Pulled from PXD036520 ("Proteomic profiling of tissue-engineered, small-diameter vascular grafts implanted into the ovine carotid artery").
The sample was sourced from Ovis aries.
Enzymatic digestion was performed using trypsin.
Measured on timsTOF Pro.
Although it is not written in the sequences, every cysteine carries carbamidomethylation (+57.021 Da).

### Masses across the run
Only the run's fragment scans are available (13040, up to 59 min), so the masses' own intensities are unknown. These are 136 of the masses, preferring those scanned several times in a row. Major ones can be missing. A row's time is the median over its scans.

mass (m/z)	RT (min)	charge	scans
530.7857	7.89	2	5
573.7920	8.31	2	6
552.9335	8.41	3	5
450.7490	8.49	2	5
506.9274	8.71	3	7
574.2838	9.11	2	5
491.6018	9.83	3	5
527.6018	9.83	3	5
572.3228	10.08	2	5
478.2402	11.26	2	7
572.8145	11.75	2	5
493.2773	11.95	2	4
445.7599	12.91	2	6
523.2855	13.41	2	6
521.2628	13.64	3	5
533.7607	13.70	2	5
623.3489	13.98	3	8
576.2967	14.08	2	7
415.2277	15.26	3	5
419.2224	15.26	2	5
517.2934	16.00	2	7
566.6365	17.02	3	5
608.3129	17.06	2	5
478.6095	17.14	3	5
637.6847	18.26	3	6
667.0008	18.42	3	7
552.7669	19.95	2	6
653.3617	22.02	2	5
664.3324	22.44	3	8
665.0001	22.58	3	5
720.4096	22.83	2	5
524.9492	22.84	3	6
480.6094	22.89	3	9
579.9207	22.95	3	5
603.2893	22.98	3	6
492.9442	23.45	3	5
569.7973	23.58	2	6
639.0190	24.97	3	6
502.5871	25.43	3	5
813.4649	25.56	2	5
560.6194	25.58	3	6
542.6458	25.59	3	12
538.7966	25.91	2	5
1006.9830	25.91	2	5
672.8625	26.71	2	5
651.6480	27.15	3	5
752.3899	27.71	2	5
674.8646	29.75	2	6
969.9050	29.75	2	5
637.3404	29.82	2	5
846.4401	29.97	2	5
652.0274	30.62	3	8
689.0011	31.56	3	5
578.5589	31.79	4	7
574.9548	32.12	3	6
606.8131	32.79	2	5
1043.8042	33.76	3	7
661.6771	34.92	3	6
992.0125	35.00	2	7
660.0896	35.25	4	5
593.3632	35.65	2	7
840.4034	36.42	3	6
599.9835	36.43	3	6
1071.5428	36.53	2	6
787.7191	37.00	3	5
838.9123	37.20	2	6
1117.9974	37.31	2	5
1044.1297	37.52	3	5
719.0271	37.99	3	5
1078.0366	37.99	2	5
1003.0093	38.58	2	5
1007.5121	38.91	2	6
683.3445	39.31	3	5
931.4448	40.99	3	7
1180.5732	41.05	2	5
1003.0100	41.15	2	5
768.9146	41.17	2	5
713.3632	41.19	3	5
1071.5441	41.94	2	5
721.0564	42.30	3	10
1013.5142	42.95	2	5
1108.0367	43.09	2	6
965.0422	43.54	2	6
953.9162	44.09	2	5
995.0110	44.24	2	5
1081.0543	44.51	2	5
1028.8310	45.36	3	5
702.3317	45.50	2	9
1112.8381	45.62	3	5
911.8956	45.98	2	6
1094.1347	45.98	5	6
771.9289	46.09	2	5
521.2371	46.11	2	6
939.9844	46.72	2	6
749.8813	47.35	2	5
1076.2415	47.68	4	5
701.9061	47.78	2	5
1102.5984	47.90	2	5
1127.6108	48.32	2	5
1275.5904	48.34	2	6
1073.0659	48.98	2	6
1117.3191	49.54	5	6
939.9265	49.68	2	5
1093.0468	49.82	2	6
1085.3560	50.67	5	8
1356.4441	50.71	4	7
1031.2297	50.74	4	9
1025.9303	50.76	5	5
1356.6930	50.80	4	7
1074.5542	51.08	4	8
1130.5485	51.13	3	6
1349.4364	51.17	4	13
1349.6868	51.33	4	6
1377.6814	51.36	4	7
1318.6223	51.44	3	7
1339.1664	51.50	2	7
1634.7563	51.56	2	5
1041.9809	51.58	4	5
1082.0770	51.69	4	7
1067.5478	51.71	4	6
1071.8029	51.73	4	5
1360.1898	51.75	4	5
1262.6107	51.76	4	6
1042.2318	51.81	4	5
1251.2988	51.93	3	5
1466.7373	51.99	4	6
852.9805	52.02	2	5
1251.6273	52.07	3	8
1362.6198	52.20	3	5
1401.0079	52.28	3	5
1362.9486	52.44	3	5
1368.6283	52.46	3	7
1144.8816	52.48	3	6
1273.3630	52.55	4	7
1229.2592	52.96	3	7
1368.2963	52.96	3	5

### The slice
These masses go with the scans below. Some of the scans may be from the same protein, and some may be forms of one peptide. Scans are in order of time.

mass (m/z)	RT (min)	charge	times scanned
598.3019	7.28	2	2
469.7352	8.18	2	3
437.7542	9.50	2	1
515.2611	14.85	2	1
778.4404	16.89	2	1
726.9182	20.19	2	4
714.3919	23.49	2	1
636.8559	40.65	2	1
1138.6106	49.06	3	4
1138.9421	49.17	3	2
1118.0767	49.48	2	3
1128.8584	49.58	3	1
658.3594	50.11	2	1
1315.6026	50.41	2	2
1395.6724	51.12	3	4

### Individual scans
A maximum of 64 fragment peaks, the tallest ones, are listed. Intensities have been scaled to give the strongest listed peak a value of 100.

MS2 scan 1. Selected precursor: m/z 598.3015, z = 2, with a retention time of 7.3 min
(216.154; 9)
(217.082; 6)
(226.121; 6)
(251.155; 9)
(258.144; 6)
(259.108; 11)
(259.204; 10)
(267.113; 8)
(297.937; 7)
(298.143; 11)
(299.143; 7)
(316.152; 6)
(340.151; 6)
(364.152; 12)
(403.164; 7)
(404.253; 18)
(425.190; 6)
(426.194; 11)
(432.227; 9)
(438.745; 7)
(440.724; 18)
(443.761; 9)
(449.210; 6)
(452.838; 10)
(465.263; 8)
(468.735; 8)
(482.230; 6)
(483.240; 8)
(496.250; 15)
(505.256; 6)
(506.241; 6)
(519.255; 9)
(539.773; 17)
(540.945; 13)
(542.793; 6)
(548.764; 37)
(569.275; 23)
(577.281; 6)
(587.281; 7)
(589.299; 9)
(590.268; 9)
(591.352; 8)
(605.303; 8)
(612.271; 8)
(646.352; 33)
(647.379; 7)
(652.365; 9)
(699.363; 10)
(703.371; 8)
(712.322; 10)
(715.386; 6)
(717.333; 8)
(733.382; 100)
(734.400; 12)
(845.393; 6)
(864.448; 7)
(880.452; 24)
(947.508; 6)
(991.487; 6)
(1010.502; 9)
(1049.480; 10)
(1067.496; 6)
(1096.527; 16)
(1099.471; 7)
Best candidate: VSEFSGANKEK
Estimated probability: 99%
From: Thioredoxin (TXN, P50413)
Fragment ions:
m/z 733.382: y7
m/z 548.764: y10^2
m/z 646.352: y6
m/z 880.452: y8
m/z 404.253: y3
m/z 440.724: y8^2
m/z 539.773: y10-H2O^2
m/z 1096.527: y10
m/z 496.250: y9-H2O^2
m/z 364.152: int. SEF
m/z 298.143: b3-H2O
m/z 1049.480: b10
m/z 589.299: prec-H2O^2
m/z 991.487: y9-H2O
m/z 258.144: y2-H2O
m/z 316.152: b3
m/z 715.386: y7-H2O
m/z 505.256: y9^2
m/z 217.082: int. SE

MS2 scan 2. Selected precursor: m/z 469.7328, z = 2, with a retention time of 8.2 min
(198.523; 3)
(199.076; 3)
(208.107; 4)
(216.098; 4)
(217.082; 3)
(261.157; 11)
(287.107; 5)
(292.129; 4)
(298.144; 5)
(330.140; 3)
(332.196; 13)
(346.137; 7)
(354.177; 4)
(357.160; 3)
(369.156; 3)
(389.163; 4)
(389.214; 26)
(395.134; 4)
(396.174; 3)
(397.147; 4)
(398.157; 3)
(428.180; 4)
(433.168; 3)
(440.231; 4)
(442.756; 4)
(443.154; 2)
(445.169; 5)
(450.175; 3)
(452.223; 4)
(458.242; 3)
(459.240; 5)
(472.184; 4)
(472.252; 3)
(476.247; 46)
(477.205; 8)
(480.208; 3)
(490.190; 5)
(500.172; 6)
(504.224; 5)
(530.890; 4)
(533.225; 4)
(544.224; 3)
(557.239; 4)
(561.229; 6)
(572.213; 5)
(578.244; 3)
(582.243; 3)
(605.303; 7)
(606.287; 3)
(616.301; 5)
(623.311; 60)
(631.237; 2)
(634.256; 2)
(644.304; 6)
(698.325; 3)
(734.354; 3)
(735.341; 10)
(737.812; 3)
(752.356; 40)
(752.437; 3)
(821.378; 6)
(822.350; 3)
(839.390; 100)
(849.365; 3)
Compared with scan 1, this peptide measures about 257.14 Da lighter. Shifted by that mass: that scan's y6 to 389.214 (y4 here), y7 to 476.247 (y5 here), y8 to 623.311 (y6 here), y10 to 839.390 (y8 here).
Best candidate: VSEFSGANK
Estimated probability: 99%
From: Thioredoxin (TXN, P50413)
Fragment ions:
m/z 839.390: y8
m/z 623.311: y6
m/z 476.247: y5
m/z 752.356: y7
m/z 389.214: y4
m/z 332.196: y3
m/z 261.157: y2
m/z 605.303: y6-H2O
m/z 821.378: y8-H2O
m/z 298.144: b3-H2O
m/z 216.098: int. SGA
m/z 292.129: int. FSG
m/z 217.082: int. SE
m/z 330.140: int. SGAN
m/z 734.354: y7-H2O
m/z 606.287: y6-NH3
m/z 458.242: y5-H2O

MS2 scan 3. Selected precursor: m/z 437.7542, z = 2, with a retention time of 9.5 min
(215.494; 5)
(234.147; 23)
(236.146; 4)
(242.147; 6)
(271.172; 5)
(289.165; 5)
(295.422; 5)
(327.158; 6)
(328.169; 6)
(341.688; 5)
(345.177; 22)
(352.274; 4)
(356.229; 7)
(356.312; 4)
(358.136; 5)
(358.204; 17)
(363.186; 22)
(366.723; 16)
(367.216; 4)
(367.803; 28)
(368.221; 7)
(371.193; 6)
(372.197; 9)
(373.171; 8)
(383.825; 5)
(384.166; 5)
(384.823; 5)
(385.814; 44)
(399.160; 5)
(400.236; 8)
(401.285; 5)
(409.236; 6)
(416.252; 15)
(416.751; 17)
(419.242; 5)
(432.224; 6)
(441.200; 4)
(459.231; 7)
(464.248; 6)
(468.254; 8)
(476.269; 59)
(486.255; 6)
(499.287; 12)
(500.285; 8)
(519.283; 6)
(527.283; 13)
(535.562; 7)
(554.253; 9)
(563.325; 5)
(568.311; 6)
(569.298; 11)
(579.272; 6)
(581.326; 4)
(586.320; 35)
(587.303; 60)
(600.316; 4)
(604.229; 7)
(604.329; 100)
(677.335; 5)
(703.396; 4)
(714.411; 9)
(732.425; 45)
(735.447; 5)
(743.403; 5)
Best candidate: [Carbamyl]-VKQIESK
Estimated probability: 85%
From: Thioredoxin (TXN, P50413)
Fragment ions:
m/z 604.329: y5
m/z 587.303: y5-NH3
m/z 476.269: y4
m/z 732.425: y6
m/z 586.320: y5-H2O
m/z 234.147: y2
m/z 345.177: y3-H2O
m/z 363.186: y3
m/z 358.204: y6-NH3^2
m/z 366.723: y6^2
m/z 499.287: int. KQIE
m/z 714.411: y6-H2O
m/z 371.193: int. QIE
m/z 271.172: b2

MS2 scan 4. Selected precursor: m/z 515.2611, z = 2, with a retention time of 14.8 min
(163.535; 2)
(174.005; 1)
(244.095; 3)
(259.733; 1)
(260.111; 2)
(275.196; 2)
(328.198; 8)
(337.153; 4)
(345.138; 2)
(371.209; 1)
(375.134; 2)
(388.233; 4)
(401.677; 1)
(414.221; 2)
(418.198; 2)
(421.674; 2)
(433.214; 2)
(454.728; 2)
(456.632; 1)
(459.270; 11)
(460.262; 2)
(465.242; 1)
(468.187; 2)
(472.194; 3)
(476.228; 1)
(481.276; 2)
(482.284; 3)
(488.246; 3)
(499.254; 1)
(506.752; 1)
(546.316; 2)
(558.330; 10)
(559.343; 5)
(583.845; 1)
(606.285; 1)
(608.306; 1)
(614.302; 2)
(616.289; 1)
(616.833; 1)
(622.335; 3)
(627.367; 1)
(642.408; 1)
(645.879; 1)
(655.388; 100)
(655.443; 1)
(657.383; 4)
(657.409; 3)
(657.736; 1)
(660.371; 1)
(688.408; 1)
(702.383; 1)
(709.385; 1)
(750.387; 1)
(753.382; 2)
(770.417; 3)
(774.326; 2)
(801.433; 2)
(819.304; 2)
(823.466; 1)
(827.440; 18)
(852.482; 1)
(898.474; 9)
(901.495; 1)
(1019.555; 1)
Best candidate: MAGDPVANVR
Estimated probability: 99%
From: Uncharacterized protein (PPP2R1A, A0AC11BHW7)
Fragment ions:
m/z 655.388: y6
m/z 827.440: y8
m/z 459.270: y4
m/z 558.330: y5
m/z 898.474: y9
m/z 328.198: y6^2
m/z 388.233: y3
m/z 244.095: int. AGD
m/z 770.417: y7
m/z 472.194: b5
m/z 260.111: b3
m/z 414.221: y8^2
m/z 481.276: int. PVANV
m/z 753.382: y7-NH3
m/z 375.134: b4
m/z 371.209: y3-NH3
m/z 506.752: prec-NH3^2

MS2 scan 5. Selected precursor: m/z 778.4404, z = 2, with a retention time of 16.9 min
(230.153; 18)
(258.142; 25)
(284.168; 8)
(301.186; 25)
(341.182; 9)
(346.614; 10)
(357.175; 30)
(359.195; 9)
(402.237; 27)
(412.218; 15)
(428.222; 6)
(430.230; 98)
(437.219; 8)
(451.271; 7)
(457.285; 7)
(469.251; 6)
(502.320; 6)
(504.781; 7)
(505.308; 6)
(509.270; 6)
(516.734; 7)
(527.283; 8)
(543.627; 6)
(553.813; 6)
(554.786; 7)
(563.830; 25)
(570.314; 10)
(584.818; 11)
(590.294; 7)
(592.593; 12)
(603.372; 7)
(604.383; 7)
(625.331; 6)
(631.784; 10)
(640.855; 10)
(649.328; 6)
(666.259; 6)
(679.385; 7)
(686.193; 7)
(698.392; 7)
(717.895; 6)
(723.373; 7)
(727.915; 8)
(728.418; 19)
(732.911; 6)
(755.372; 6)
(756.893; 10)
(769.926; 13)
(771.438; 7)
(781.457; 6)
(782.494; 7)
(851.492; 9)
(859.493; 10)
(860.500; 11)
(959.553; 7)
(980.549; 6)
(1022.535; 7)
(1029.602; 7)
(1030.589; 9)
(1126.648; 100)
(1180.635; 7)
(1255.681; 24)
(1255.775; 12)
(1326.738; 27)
Best candidate: TKAEPAVQQTLLEK
Estimated probability: 99%
From: Uncharacterized protein (CD99, A0AC11E3S2)
Fragment ions:
m/z 1126.648: y10
m/z 430.230: b4
m/z 402.237: a4
m/z 1326.738: y12
m/z 563.830: y10^2
m/z 301.186: b3
m/z 258.142: y2-H2O
m/z 1255.681: y11
m/z 230.153: b2
m/z 412.218: b4-H2O
m/z 769.926: prec-NH3^2
m/z 860.500: y7+i
m/z 640.855: b12^2
m/z 859.493: y7
m/z 527.283: b5
m/z 727.915: y13^2
m/z 1029.602: y9
m/z 603.372: y5
m/z 679.385: b7-H2O
m/z 502.320: y4
m/z 625.331: int. PAVQQT
m/z 509.270: b5-H2O

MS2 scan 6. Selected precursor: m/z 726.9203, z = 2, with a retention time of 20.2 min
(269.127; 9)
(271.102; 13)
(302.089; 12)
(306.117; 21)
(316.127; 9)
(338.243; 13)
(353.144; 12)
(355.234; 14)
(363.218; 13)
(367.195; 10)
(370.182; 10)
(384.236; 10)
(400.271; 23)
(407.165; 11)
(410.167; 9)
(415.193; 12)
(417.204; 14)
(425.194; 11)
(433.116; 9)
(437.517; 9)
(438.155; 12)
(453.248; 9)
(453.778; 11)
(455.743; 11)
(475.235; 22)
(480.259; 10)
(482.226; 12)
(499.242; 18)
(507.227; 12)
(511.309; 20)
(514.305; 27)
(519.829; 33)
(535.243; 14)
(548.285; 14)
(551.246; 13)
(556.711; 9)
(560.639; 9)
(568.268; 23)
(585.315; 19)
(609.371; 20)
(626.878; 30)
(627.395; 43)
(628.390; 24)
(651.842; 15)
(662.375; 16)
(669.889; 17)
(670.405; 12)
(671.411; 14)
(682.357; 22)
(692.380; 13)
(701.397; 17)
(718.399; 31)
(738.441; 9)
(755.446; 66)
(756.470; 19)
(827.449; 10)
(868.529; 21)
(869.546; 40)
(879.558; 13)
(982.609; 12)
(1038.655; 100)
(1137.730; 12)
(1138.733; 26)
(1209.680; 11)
Best candidate: NSNVGLIQLNRPK
Estimated probability: 99%
From: Enoyl-CoA hydratase, mitochondrial (JEQ12_011796, A0A6P7DD85)
Fragment ions:
m/z 1038.655: y9
m/z 755.446: y6
m/z 627.395: y5
m/z 519.829: y9^2
m/z 718.399: prec-NH3^2
m/z 514.305: y4
m/z 568.268: b6-NH3
m/z 400.271: y3
m/z 868.529: y7
m/z 511.309: y9-NH3^2
m/z 669.889: y12^2
m/z 355.234: int. LIQ
m/z 1137.730: y10
m/z 415.193: b4
m/z 1209.680: b11
m/z 384.236: int. LNR
m/z 316.127: b3

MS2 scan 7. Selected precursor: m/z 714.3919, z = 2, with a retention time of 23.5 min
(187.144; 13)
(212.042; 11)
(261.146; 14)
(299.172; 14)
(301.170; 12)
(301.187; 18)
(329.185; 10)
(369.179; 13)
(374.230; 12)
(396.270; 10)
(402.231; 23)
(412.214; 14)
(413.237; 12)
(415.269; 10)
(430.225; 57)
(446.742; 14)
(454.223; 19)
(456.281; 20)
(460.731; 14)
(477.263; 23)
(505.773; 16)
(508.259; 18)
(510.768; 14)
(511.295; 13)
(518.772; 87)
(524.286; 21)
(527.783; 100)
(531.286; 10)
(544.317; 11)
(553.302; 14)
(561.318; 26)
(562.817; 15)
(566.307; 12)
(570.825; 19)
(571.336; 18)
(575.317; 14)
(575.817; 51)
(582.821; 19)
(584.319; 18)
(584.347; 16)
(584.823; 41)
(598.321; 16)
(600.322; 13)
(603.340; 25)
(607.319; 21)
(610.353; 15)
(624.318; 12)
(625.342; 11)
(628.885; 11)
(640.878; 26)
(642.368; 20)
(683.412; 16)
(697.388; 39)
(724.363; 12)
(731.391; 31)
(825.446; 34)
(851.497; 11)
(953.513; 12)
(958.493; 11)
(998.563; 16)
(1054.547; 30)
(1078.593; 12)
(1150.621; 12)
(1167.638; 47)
Compared with scan 5, this peptide measures about 128.10 Da lighter. Recurring here: that scan's b3 and b4. Moved by the same mass: that scan's y4 to 374.230 (y3 here), y7 to 731.391 (y6 here), y10 to 998.563 (y9 here).
Best candidate: TKAEPAVQQTLLE
Estimated probability: 99%
From: Uncharacterized protein (CD99, A0AC11E3S2)
Fragment ions:
m/z 527.783: b10^2
m/z 518.772: b10-H2O^2
m/z 430.225: b4
m/z 575.817: b11-NH3^2
m/z 1167.638: b11
m/z 697.388: b7
m/z 825.446: b8
m/z 731.391: y6
m/z 1054.547: b10
m/z 603.340: y5
m/z 477.263: b9^2
m/z 524.286: int. PAVQQ
m/z 456.281: int. QTLL
m/z 584.319: b11^2
m/z 301.187: b3
m/z 998.563: y9
m/z 598.321: b6
m/z 261.146: y2
m/z 299.172: int. AVQ
m/z 412.214: b4-H2O
m/z 575.317: b11-H2O^2
m/z 369.179: int. AEPA
m/z 374.230: y3
m/z 953.513: b9
m/z 1150.621: b11-NH3
m/z 329.185: int. KAE

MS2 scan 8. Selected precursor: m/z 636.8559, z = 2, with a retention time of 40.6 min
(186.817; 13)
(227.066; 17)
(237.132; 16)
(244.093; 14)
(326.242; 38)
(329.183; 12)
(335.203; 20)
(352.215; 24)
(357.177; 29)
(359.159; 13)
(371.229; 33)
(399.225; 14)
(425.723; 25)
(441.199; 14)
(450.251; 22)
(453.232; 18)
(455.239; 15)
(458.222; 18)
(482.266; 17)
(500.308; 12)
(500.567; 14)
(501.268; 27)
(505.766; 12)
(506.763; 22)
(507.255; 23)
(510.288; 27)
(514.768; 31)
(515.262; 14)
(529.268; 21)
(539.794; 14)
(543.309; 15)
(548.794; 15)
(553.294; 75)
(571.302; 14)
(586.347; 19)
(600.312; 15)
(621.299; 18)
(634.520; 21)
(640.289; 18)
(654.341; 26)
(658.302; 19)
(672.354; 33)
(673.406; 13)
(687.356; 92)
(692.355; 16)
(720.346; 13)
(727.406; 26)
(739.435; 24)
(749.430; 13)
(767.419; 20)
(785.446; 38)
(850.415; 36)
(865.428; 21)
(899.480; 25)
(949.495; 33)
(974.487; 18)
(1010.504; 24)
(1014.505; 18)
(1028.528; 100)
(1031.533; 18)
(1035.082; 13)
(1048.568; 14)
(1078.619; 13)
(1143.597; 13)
Best candidate: EKLEATINELI
Estimated probability: 99%
From: Thioredoxin (TXN, P50413)
Fragment ions:
m/z 1028.528: b9
m/z 553.294: b5-H2O
m/z 785.446: b7
m/z 371.229: b3
m/z 672.354: b6
m/z 514.768: b9^2
m/z 357.177: int. INE
m/z 654.341: b6-H2O
m/z 899.480: b8
m/z 1010.504: b9-H2O
m/z 450.251: b8^2
m/z 767.419: b7-H2O
m/z 458.222: int. TINE
m/z 482.266: b4-H2O
m/z 571.302: b5
m/z 505.766: b9-H2O^2
m/z 329.183: int. TIN

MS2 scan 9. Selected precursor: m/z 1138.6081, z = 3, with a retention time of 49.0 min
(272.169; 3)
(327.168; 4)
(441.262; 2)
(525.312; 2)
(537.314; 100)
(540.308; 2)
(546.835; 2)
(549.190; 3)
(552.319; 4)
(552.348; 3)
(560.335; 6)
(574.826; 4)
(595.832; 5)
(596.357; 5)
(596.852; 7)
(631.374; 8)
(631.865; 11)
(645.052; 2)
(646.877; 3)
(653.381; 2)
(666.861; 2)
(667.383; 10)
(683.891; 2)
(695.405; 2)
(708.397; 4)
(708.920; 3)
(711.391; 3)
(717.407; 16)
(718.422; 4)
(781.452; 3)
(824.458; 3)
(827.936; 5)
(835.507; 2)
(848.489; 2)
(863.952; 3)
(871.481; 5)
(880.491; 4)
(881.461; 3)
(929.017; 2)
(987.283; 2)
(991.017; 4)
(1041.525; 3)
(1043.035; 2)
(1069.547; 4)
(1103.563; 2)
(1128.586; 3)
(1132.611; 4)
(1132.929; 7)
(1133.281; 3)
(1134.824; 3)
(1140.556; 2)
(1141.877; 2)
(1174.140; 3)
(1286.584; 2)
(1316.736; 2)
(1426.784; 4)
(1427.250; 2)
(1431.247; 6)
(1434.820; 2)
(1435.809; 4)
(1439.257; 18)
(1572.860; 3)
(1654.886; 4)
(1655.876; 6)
Best candidate: KPAAALSAAPVAAAAATPASAPLLDFGNDFVPPAPR
Estimated probability: 90%
From: Reticulon 4 (RTN4, A0AC11ALH1)
Fragment ions:
m/z 537.314: y5
m/z 1439.257: b31^2
m/z 717.407: b17^2
m/z 631.374: b15^2
m/z 1132.929: prec-NH3^3
m/z 560.335: b13^2
m/z 1655.876: y15+i
m/z 871.481: b21-H2O^2
m/z 827.936: y15^2
m/z 1654.886: y15
m/z 991.017: y19^2
m/z 1132.611: prec-H2O^3
m/z 708.397: b17-H2O^2
m/z 327.168: int. SAAP
m/z 1069.547: y10
m/z 880.491: b21^2
m/z 272.169: y2
m/z 552.348: b6
m/z 1041.525: y20^2
m/z 781.452: b9
m/z 881.461: y8-NH3
m/z 929.017: b22^2
m/z 1103.563: y22-H2O^2

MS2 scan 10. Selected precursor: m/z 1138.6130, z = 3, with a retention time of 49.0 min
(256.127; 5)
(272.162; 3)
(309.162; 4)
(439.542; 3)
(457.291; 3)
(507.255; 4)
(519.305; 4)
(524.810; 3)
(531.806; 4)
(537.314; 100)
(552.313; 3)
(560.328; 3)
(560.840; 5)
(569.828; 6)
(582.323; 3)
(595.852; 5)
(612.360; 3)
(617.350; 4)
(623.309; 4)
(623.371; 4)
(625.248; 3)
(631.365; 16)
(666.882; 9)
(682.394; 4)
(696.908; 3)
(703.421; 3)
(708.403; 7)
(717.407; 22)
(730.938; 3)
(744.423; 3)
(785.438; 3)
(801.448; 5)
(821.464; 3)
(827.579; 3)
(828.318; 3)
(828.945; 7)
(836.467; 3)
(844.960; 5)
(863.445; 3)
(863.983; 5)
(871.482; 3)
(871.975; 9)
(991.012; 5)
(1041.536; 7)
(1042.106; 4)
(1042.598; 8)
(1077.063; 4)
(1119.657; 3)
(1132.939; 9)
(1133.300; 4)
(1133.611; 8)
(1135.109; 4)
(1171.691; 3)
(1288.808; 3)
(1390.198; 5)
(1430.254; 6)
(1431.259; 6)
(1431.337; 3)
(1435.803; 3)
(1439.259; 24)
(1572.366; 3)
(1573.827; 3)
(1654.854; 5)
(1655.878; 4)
The same precursor as scan 9 and at about the same time. The peaks in common include scan 9's b13^2, b15^2, b17^2, b31^2, y5, y15, y19^2 and y20^2.
Best candidate: KPAAALSAAPVAAAAATPASAPLLDFGNDFVPPAPR
Estimated probability: 85%
From: Reticulon 4 (RTN4, A0AC11ALH1)
Fragment ions:
m/z 537.314: y5
m/z 1439.259: b31^2
m/z 717.407: b17^2
m/z 631.365: b15^2
m/z 871.975: b21-NH3^2
m/z 666.882: b16^2
m/z 1132.939: prec-NH3^3
m/z 708.403: b17-H2O^2
m/z 1041.536: y20^2
m/z 1430.254: b31-H2O^2
m/z 595.852: b14^2
m/z 256.127: int. PAS
m/z 801.448: b19^2
m/z 844.960: b20^2
m/z 991.012: y19^2
m/z 1654.854: y15
m/z 1042.106: b24^2
m/z 1077.063: y21^2
m/z 524.810: b12^2
m/z 560.328: b13^2
m/z 863.445: y16^2
m/z 1119.657: b13
m/z 272.162: int. ALS
m/z 836.467: b20-NH3^2
m/z 871.482: b21-H2O^2

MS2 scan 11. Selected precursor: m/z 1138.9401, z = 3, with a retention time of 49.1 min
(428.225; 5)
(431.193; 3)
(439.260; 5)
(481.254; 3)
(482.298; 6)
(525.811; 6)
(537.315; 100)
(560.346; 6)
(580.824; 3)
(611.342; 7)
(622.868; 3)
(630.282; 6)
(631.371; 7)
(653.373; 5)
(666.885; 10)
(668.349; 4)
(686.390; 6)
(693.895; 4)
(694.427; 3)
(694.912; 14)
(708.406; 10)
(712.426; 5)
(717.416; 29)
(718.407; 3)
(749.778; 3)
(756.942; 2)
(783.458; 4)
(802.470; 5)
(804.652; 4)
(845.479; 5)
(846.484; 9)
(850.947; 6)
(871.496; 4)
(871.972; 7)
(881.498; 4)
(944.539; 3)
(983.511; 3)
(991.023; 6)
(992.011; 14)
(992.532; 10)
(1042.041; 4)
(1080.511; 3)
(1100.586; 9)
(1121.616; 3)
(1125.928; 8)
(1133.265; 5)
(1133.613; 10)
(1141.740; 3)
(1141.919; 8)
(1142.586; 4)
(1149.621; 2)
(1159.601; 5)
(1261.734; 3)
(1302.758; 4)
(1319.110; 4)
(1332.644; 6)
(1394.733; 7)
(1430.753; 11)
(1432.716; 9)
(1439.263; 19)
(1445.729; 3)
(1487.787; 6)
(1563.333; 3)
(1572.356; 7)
Relative to scan 10, the neutral mass is about 0.98 Da heavier. The peaks in common include that scan's b15^2, b16^2, b17^2 and y5. Shifted by that mass, divided by the ion's charge: scan 10's y20^2 to 1042.041.
Best candidate: KPAAALSAAPVAAAAATPASAPLLDFGN[Deamidated]DFVPPAPR
Estimated probability: 50%
From: Reticulon 4 (RTN4, A0AC11ALH1), if the peptide is right
Fragment ions:
m/z 537.315: y5
m/z 717.416: b17^2
m/z 1430.753: b31-H2O^2
m/z 708.406: b17-H2O^2
m/z 666.885: b16^2
m/z 1572.356: b34^2
m/z 871.972: b21-NH3^2
m/z 631.371: b15^2
m/z 1332.644: y12
m/z 1133.265: prec-NH3^3
m/z 439.260: b5
m/z 1042.041: y20^2
m/z 871.496: b21-H2O^2
m/z 783.458: y7
m/z 1261.734: b15
m/z 1445.729: y13
m/z 622.868: b15-NH3^2
m/z 1563.333: b34-H2O^2
m/z 756.942: b18-H2O^2

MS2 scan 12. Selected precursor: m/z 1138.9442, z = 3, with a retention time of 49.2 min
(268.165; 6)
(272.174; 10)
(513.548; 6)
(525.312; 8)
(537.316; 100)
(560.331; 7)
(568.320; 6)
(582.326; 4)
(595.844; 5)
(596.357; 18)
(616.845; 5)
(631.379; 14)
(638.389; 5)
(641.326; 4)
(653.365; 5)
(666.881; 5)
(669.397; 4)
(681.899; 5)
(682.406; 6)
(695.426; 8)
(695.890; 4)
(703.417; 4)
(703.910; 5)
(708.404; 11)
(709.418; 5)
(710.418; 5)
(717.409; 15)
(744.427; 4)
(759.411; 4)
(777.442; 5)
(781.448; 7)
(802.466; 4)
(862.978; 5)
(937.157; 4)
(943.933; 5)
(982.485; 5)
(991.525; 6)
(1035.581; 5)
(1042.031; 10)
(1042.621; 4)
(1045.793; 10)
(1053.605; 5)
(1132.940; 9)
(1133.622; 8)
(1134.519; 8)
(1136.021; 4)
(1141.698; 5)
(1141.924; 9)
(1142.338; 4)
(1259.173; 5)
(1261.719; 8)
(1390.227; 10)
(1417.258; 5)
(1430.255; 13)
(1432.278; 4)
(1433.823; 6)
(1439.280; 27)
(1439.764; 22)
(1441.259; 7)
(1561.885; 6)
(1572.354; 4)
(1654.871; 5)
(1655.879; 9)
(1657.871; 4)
Best candidate: KPAAALSAAPVAAAAATPASAPLLDFGNDFVPPAPR selected as M+1
Estimated probability: 45%
Lower-ranked matches: KPAAALSAAPVAAAAATPASAPLLDFGN[Deamidated]DFVPPAPR 30%
The 1 Da shift has two readings: isotope or deamidation.
From: Reticulon 4 (RTN4, A0AC11ALH1), if the peptide is right
Fragment ions under the best match:
m/z 537.316: y5
m/z 1439.280: b31^2
m/z 717.409: b17^2
m/z 631.379: b15^2
m/z 1430.255: b31-H2O^2
m/z 708.404: b17-H2O^2
m/z 272.174: y2
m/z 1655.879: y15+i
m/z 1132.940: prec-NH3^3
m/z 1261.719: b15
m/z 560.331: b13^2
m/z 781.448: b9
m/z 268.165: b6-NH3^2
m/z 1433.823: b17
m/z 982.485: y19-NH3^2
m/z 710.418: b8
m/z 595.844: b14^2
m/z 666.881: b16^2
m/z 1654.871: y15

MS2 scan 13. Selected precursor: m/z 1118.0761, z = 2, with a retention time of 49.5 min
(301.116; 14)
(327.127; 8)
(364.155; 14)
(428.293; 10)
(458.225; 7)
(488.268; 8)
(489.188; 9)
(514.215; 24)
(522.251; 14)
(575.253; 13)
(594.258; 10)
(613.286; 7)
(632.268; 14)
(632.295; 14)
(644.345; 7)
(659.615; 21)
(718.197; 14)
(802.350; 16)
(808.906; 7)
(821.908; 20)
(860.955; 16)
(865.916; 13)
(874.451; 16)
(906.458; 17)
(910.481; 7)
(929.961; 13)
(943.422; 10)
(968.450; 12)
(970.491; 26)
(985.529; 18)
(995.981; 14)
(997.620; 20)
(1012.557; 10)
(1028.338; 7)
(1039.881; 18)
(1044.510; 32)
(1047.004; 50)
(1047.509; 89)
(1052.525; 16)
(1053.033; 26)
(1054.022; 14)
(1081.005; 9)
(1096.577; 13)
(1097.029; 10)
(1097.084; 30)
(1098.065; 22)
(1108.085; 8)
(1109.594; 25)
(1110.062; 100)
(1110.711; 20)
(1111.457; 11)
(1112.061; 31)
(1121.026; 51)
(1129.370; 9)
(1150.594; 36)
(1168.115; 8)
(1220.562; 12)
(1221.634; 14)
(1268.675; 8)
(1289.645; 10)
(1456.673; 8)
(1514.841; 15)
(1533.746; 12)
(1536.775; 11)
Best candidate: [Carbamyl]-VSEFSGANKEKLEATINELI
Estimated probability: 35%
From: Thioredoxin (TXN, P50413), if the peptide is right
Fragment ions:
m/z 1053.033: b19^2+i
m/z 1052.525: b19^2
m/z 874.451: b16^2
m/z 1514.841: y13
m/z 632.268: b6-H2O
m/z 995.981: b18^2
m/z 1533.746: b14
m/z 488.268: y4

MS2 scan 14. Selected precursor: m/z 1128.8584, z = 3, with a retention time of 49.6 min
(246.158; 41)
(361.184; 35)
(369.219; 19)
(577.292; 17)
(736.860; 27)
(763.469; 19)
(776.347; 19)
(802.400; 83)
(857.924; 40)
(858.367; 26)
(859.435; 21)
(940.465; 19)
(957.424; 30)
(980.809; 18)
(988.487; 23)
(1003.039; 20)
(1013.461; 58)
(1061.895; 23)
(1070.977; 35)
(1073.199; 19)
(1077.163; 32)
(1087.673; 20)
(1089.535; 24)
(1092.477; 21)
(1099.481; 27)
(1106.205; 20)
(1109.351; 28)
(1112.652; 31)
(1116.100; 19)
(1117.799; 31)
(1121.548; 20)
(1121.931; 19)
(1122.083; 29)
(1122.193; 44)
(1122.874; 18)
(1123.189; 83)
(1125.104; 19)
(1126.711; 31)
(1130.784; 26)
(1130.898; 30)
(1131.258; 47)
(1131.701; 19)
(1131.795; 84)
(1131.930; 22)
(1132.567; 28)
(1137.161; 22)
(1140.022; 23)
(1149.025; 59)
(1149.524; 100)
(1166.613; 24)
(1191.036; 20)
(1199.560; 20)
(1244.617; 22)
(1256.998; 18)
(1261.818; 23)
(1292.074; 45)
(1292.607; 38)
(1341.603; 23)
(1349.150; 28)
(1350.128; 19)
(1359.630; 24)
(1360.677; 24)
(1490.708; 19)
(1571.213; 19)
Best candidate: VGPDTERIYDDDFFQNLDGVTNALDNVDAR
Estimated probability: 90%
From: Ubiquitin like modifier activating enzyme 1 (UBA1, A0AC11C3N4)
Fragment ions:
m/z 1149.524: b20^2+i
m/z 1123.189: prec-NH3^3
m/z 802.400: y7
m/z 1149.025: b20^2
m/z 1013.461: b17^2
m/z 1292.074: b23^2
m/z 246.158: y2
m/z 857.924: y16^2
m/z 361.184: y3
m/z 1070.977: b18^2
m/z 1099.481: b19^2
m/z 736.860: y14^2
m/z 1359.630: y13
m/z 1140.022: b20-H2O^2
m/z 1244.617: y12
m/z 1199.560: b21^2
m/z 1191.036: b21-NH3^2
m/z 1122.874: prec-H2O^3

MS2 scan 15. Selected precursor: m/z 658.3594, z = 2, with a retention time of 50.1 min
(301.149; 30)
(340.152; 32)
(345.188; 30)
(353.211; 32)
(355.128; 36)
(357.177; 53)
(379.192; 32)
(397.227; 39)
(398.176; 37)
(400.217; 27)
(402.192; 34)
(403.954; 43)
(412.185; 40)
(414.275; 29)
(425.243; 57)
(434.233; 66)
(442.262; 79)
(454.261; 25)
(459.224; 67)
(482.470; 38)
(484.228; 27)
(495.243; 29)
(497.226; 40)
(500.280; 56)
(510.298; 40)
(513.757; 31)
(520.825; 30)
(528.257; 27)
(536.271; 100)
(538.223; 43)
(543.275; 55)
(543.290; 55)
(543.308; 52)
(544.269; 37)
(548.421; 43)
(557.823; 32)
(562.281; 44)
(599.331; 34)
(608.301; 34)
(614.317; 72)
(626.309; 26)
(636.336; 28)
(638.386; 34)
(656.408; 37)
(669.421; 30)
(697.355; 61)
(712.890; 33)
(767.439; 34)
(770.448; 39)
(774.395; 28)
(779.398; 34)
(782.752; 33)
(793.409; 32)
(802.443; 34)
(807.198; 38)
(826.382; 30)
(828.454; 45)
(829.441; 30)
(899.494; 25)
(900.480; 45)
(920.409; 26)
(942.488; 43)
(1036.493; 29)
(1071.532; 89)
Relative to scan 8, this peptide measures about 43.01 Da heavier. Moved by the same mass, divided by the ion's charge: that scan's b5 to 614.317, b7 to 828.454, b8 to 942.488, b9 to 1071.532, b9^2 to 536.271.
Best candidate: [Carbamyl]-EKLEATINELI
Estimated probability: 75%
From: Thioredoxin (TXN, P50413), if the peptide is right
Fragment ions:
m/z 536.271: b9^2
m/z 1071.532: b9
m/z 614.317: b5
m/z 697.355: b6-H2O
m/z 543.275: b4
m/z 828.454: b7
m/z 942.488: b8
m/z 301.149: b2

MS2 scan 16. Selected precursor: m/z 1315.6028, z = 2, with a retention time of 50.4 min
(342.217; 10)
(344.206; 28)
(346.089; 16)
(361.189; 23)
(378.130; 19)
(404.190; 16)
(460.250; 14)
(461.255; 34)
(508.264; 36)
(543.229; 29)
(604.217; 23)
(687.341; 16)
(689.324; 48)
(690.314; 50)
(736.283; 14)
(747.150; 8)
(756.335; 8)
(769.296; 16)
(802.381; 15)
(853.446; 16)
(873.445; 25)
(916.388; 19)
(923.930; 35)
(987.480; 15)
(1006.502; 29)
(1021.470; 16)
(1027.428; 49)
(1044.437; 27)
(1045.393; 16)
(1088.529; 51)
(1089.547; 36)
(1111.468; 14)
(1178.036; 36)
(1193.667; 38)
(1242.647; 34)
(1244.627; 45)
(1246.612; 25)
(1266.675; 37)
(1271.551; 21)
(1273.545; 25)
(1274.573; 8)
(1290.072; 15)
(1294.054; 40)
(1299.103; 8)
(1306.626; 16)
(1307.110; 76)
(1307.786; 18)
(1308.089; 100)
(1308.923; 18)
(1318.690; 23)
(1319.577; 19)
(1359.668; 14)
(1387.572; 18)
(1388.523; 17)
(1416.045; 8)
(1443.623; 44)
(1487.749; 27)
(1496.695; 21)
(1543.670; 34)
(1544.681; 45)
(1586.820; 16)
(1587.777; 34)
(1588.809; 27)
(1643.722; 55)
Best candidate: IYDDDFFQNLDGVTNALDNVDAR
Estimated probability: 99%
From: Ubiquitin like modifier activating enzyme 1 (UBA1, A0AC11C3N4)
Fragment ions:
m/z 1307.110: prec-NH3^2
m/z 1643.722: b14
m/z 1088.529: y10
m/z 689.324: y6
m/z 1244.627: y12
m/z 1443.623: b12
m/z 1044.437: b8
m/z 873.445: y8
m/z 361.189: y3
m/z 604.217: b5-H2O
m/z 1271.551: b10
m/z 378.130: int. DDF
m/z 916.388: b7
m/z 346.089: int. DDD
m/z 769.296: b6
m/z 987.480: y9
m/z 460.250: y4
m/z 1359.668: y13

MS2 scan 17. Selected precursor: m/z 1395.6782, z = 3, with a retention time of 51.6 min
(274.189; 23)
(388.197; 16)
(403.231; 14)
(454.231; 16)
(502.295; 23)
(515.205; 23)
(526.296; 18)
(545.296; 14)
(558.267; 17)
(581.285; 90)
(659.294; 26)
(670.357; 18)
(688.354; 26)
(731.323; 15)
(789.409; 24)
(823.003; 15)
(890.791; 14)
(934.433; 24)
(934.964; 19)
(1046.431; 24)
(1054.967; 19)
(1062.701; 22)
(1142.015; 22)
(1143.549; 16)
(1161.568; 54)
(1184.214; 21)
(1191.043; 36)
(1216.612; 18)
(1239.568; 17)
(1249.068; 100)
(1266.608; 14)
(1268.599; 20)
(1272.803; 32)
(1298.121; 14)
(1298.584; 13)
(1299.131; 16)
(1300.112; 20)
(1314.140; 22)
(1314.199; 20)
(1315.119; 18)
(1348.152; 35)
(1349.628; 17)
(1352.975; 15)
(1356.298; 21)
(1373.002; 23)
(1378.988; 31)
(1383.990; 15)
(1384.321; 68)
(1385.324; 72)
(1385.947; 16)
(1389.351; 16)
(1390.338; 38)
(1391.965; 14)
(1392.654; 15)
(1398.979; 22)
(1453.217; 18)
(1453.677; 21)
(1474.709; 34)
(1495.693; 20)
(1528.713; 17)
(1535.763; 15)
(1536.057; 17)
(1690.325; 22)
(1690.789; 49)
Best candidate: not identified

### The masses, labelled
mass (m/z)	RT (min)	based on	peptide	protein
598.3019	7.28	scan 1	VSEFSGANKEK	TXN
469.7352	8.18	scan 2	VSEFSGANK	TXN
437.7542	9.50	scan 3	[Carbamyl]-VKQIESK	TXN
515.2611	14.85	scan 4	MAGDPVANVR	PPP2R1A
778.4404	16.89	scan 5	TKAEPAVQQTLLEK	CD99
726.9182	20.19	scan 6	NSNVGLIQLNRPK	Enoyl-CoA hydratase, mitochondrial (A0A6P7DD85)
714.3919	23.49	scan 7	TKAEPAVQQTLLE	CD99
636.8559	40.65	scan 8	EKLEATINELI	TXN
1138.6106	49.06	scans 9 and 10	KPAAALSAAPVAAAAATPASAPLLDFGNDFVPPAPR	RTN4
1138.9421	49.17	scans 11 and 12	KPAAALSAAPVAAAAATPASAPLLDFGN[Deamidated]DFVPPAPR (uncertain)	RTN4, if the peptide is right
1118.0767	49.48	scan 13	[Carbamyl]-VSEFSGANKEKLEATINELI (only a guess)	TXN, if the peptide is right
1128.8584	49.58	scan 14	VGPDTERIYDDDFFQNLDGVTNALDNVDAR	UBA1
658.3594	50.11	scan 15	[Carbamyl]-EKLEATINELI (uncertain)	TXN, if the peptide is right
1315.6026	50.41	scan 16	IYDDDFFQNLDGVTNALDNVDAR	UBA1
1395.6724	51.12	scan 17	no label	-

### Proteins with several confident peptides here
- Scans 1, 2, 3 and 8: 4 peptides of Thioredoxin (TXN, P50413). These scans cover residues 2-8 and 86-105 of its 105 residues. Scans 13 and 15 may belong here too.
- Scans 5 and 7: 2 peptides of Uncharacterized protein (CD99, A0AC11E3S2). These scans cover residues 225-238 of its 238 residues.
- Scans 14 and 16: 2 peptides of Ubiquitin like modifier activating enzyme 1 (UBA1, A0AC11C3N4). These scans cover residues 660-689 of its 1166 residues.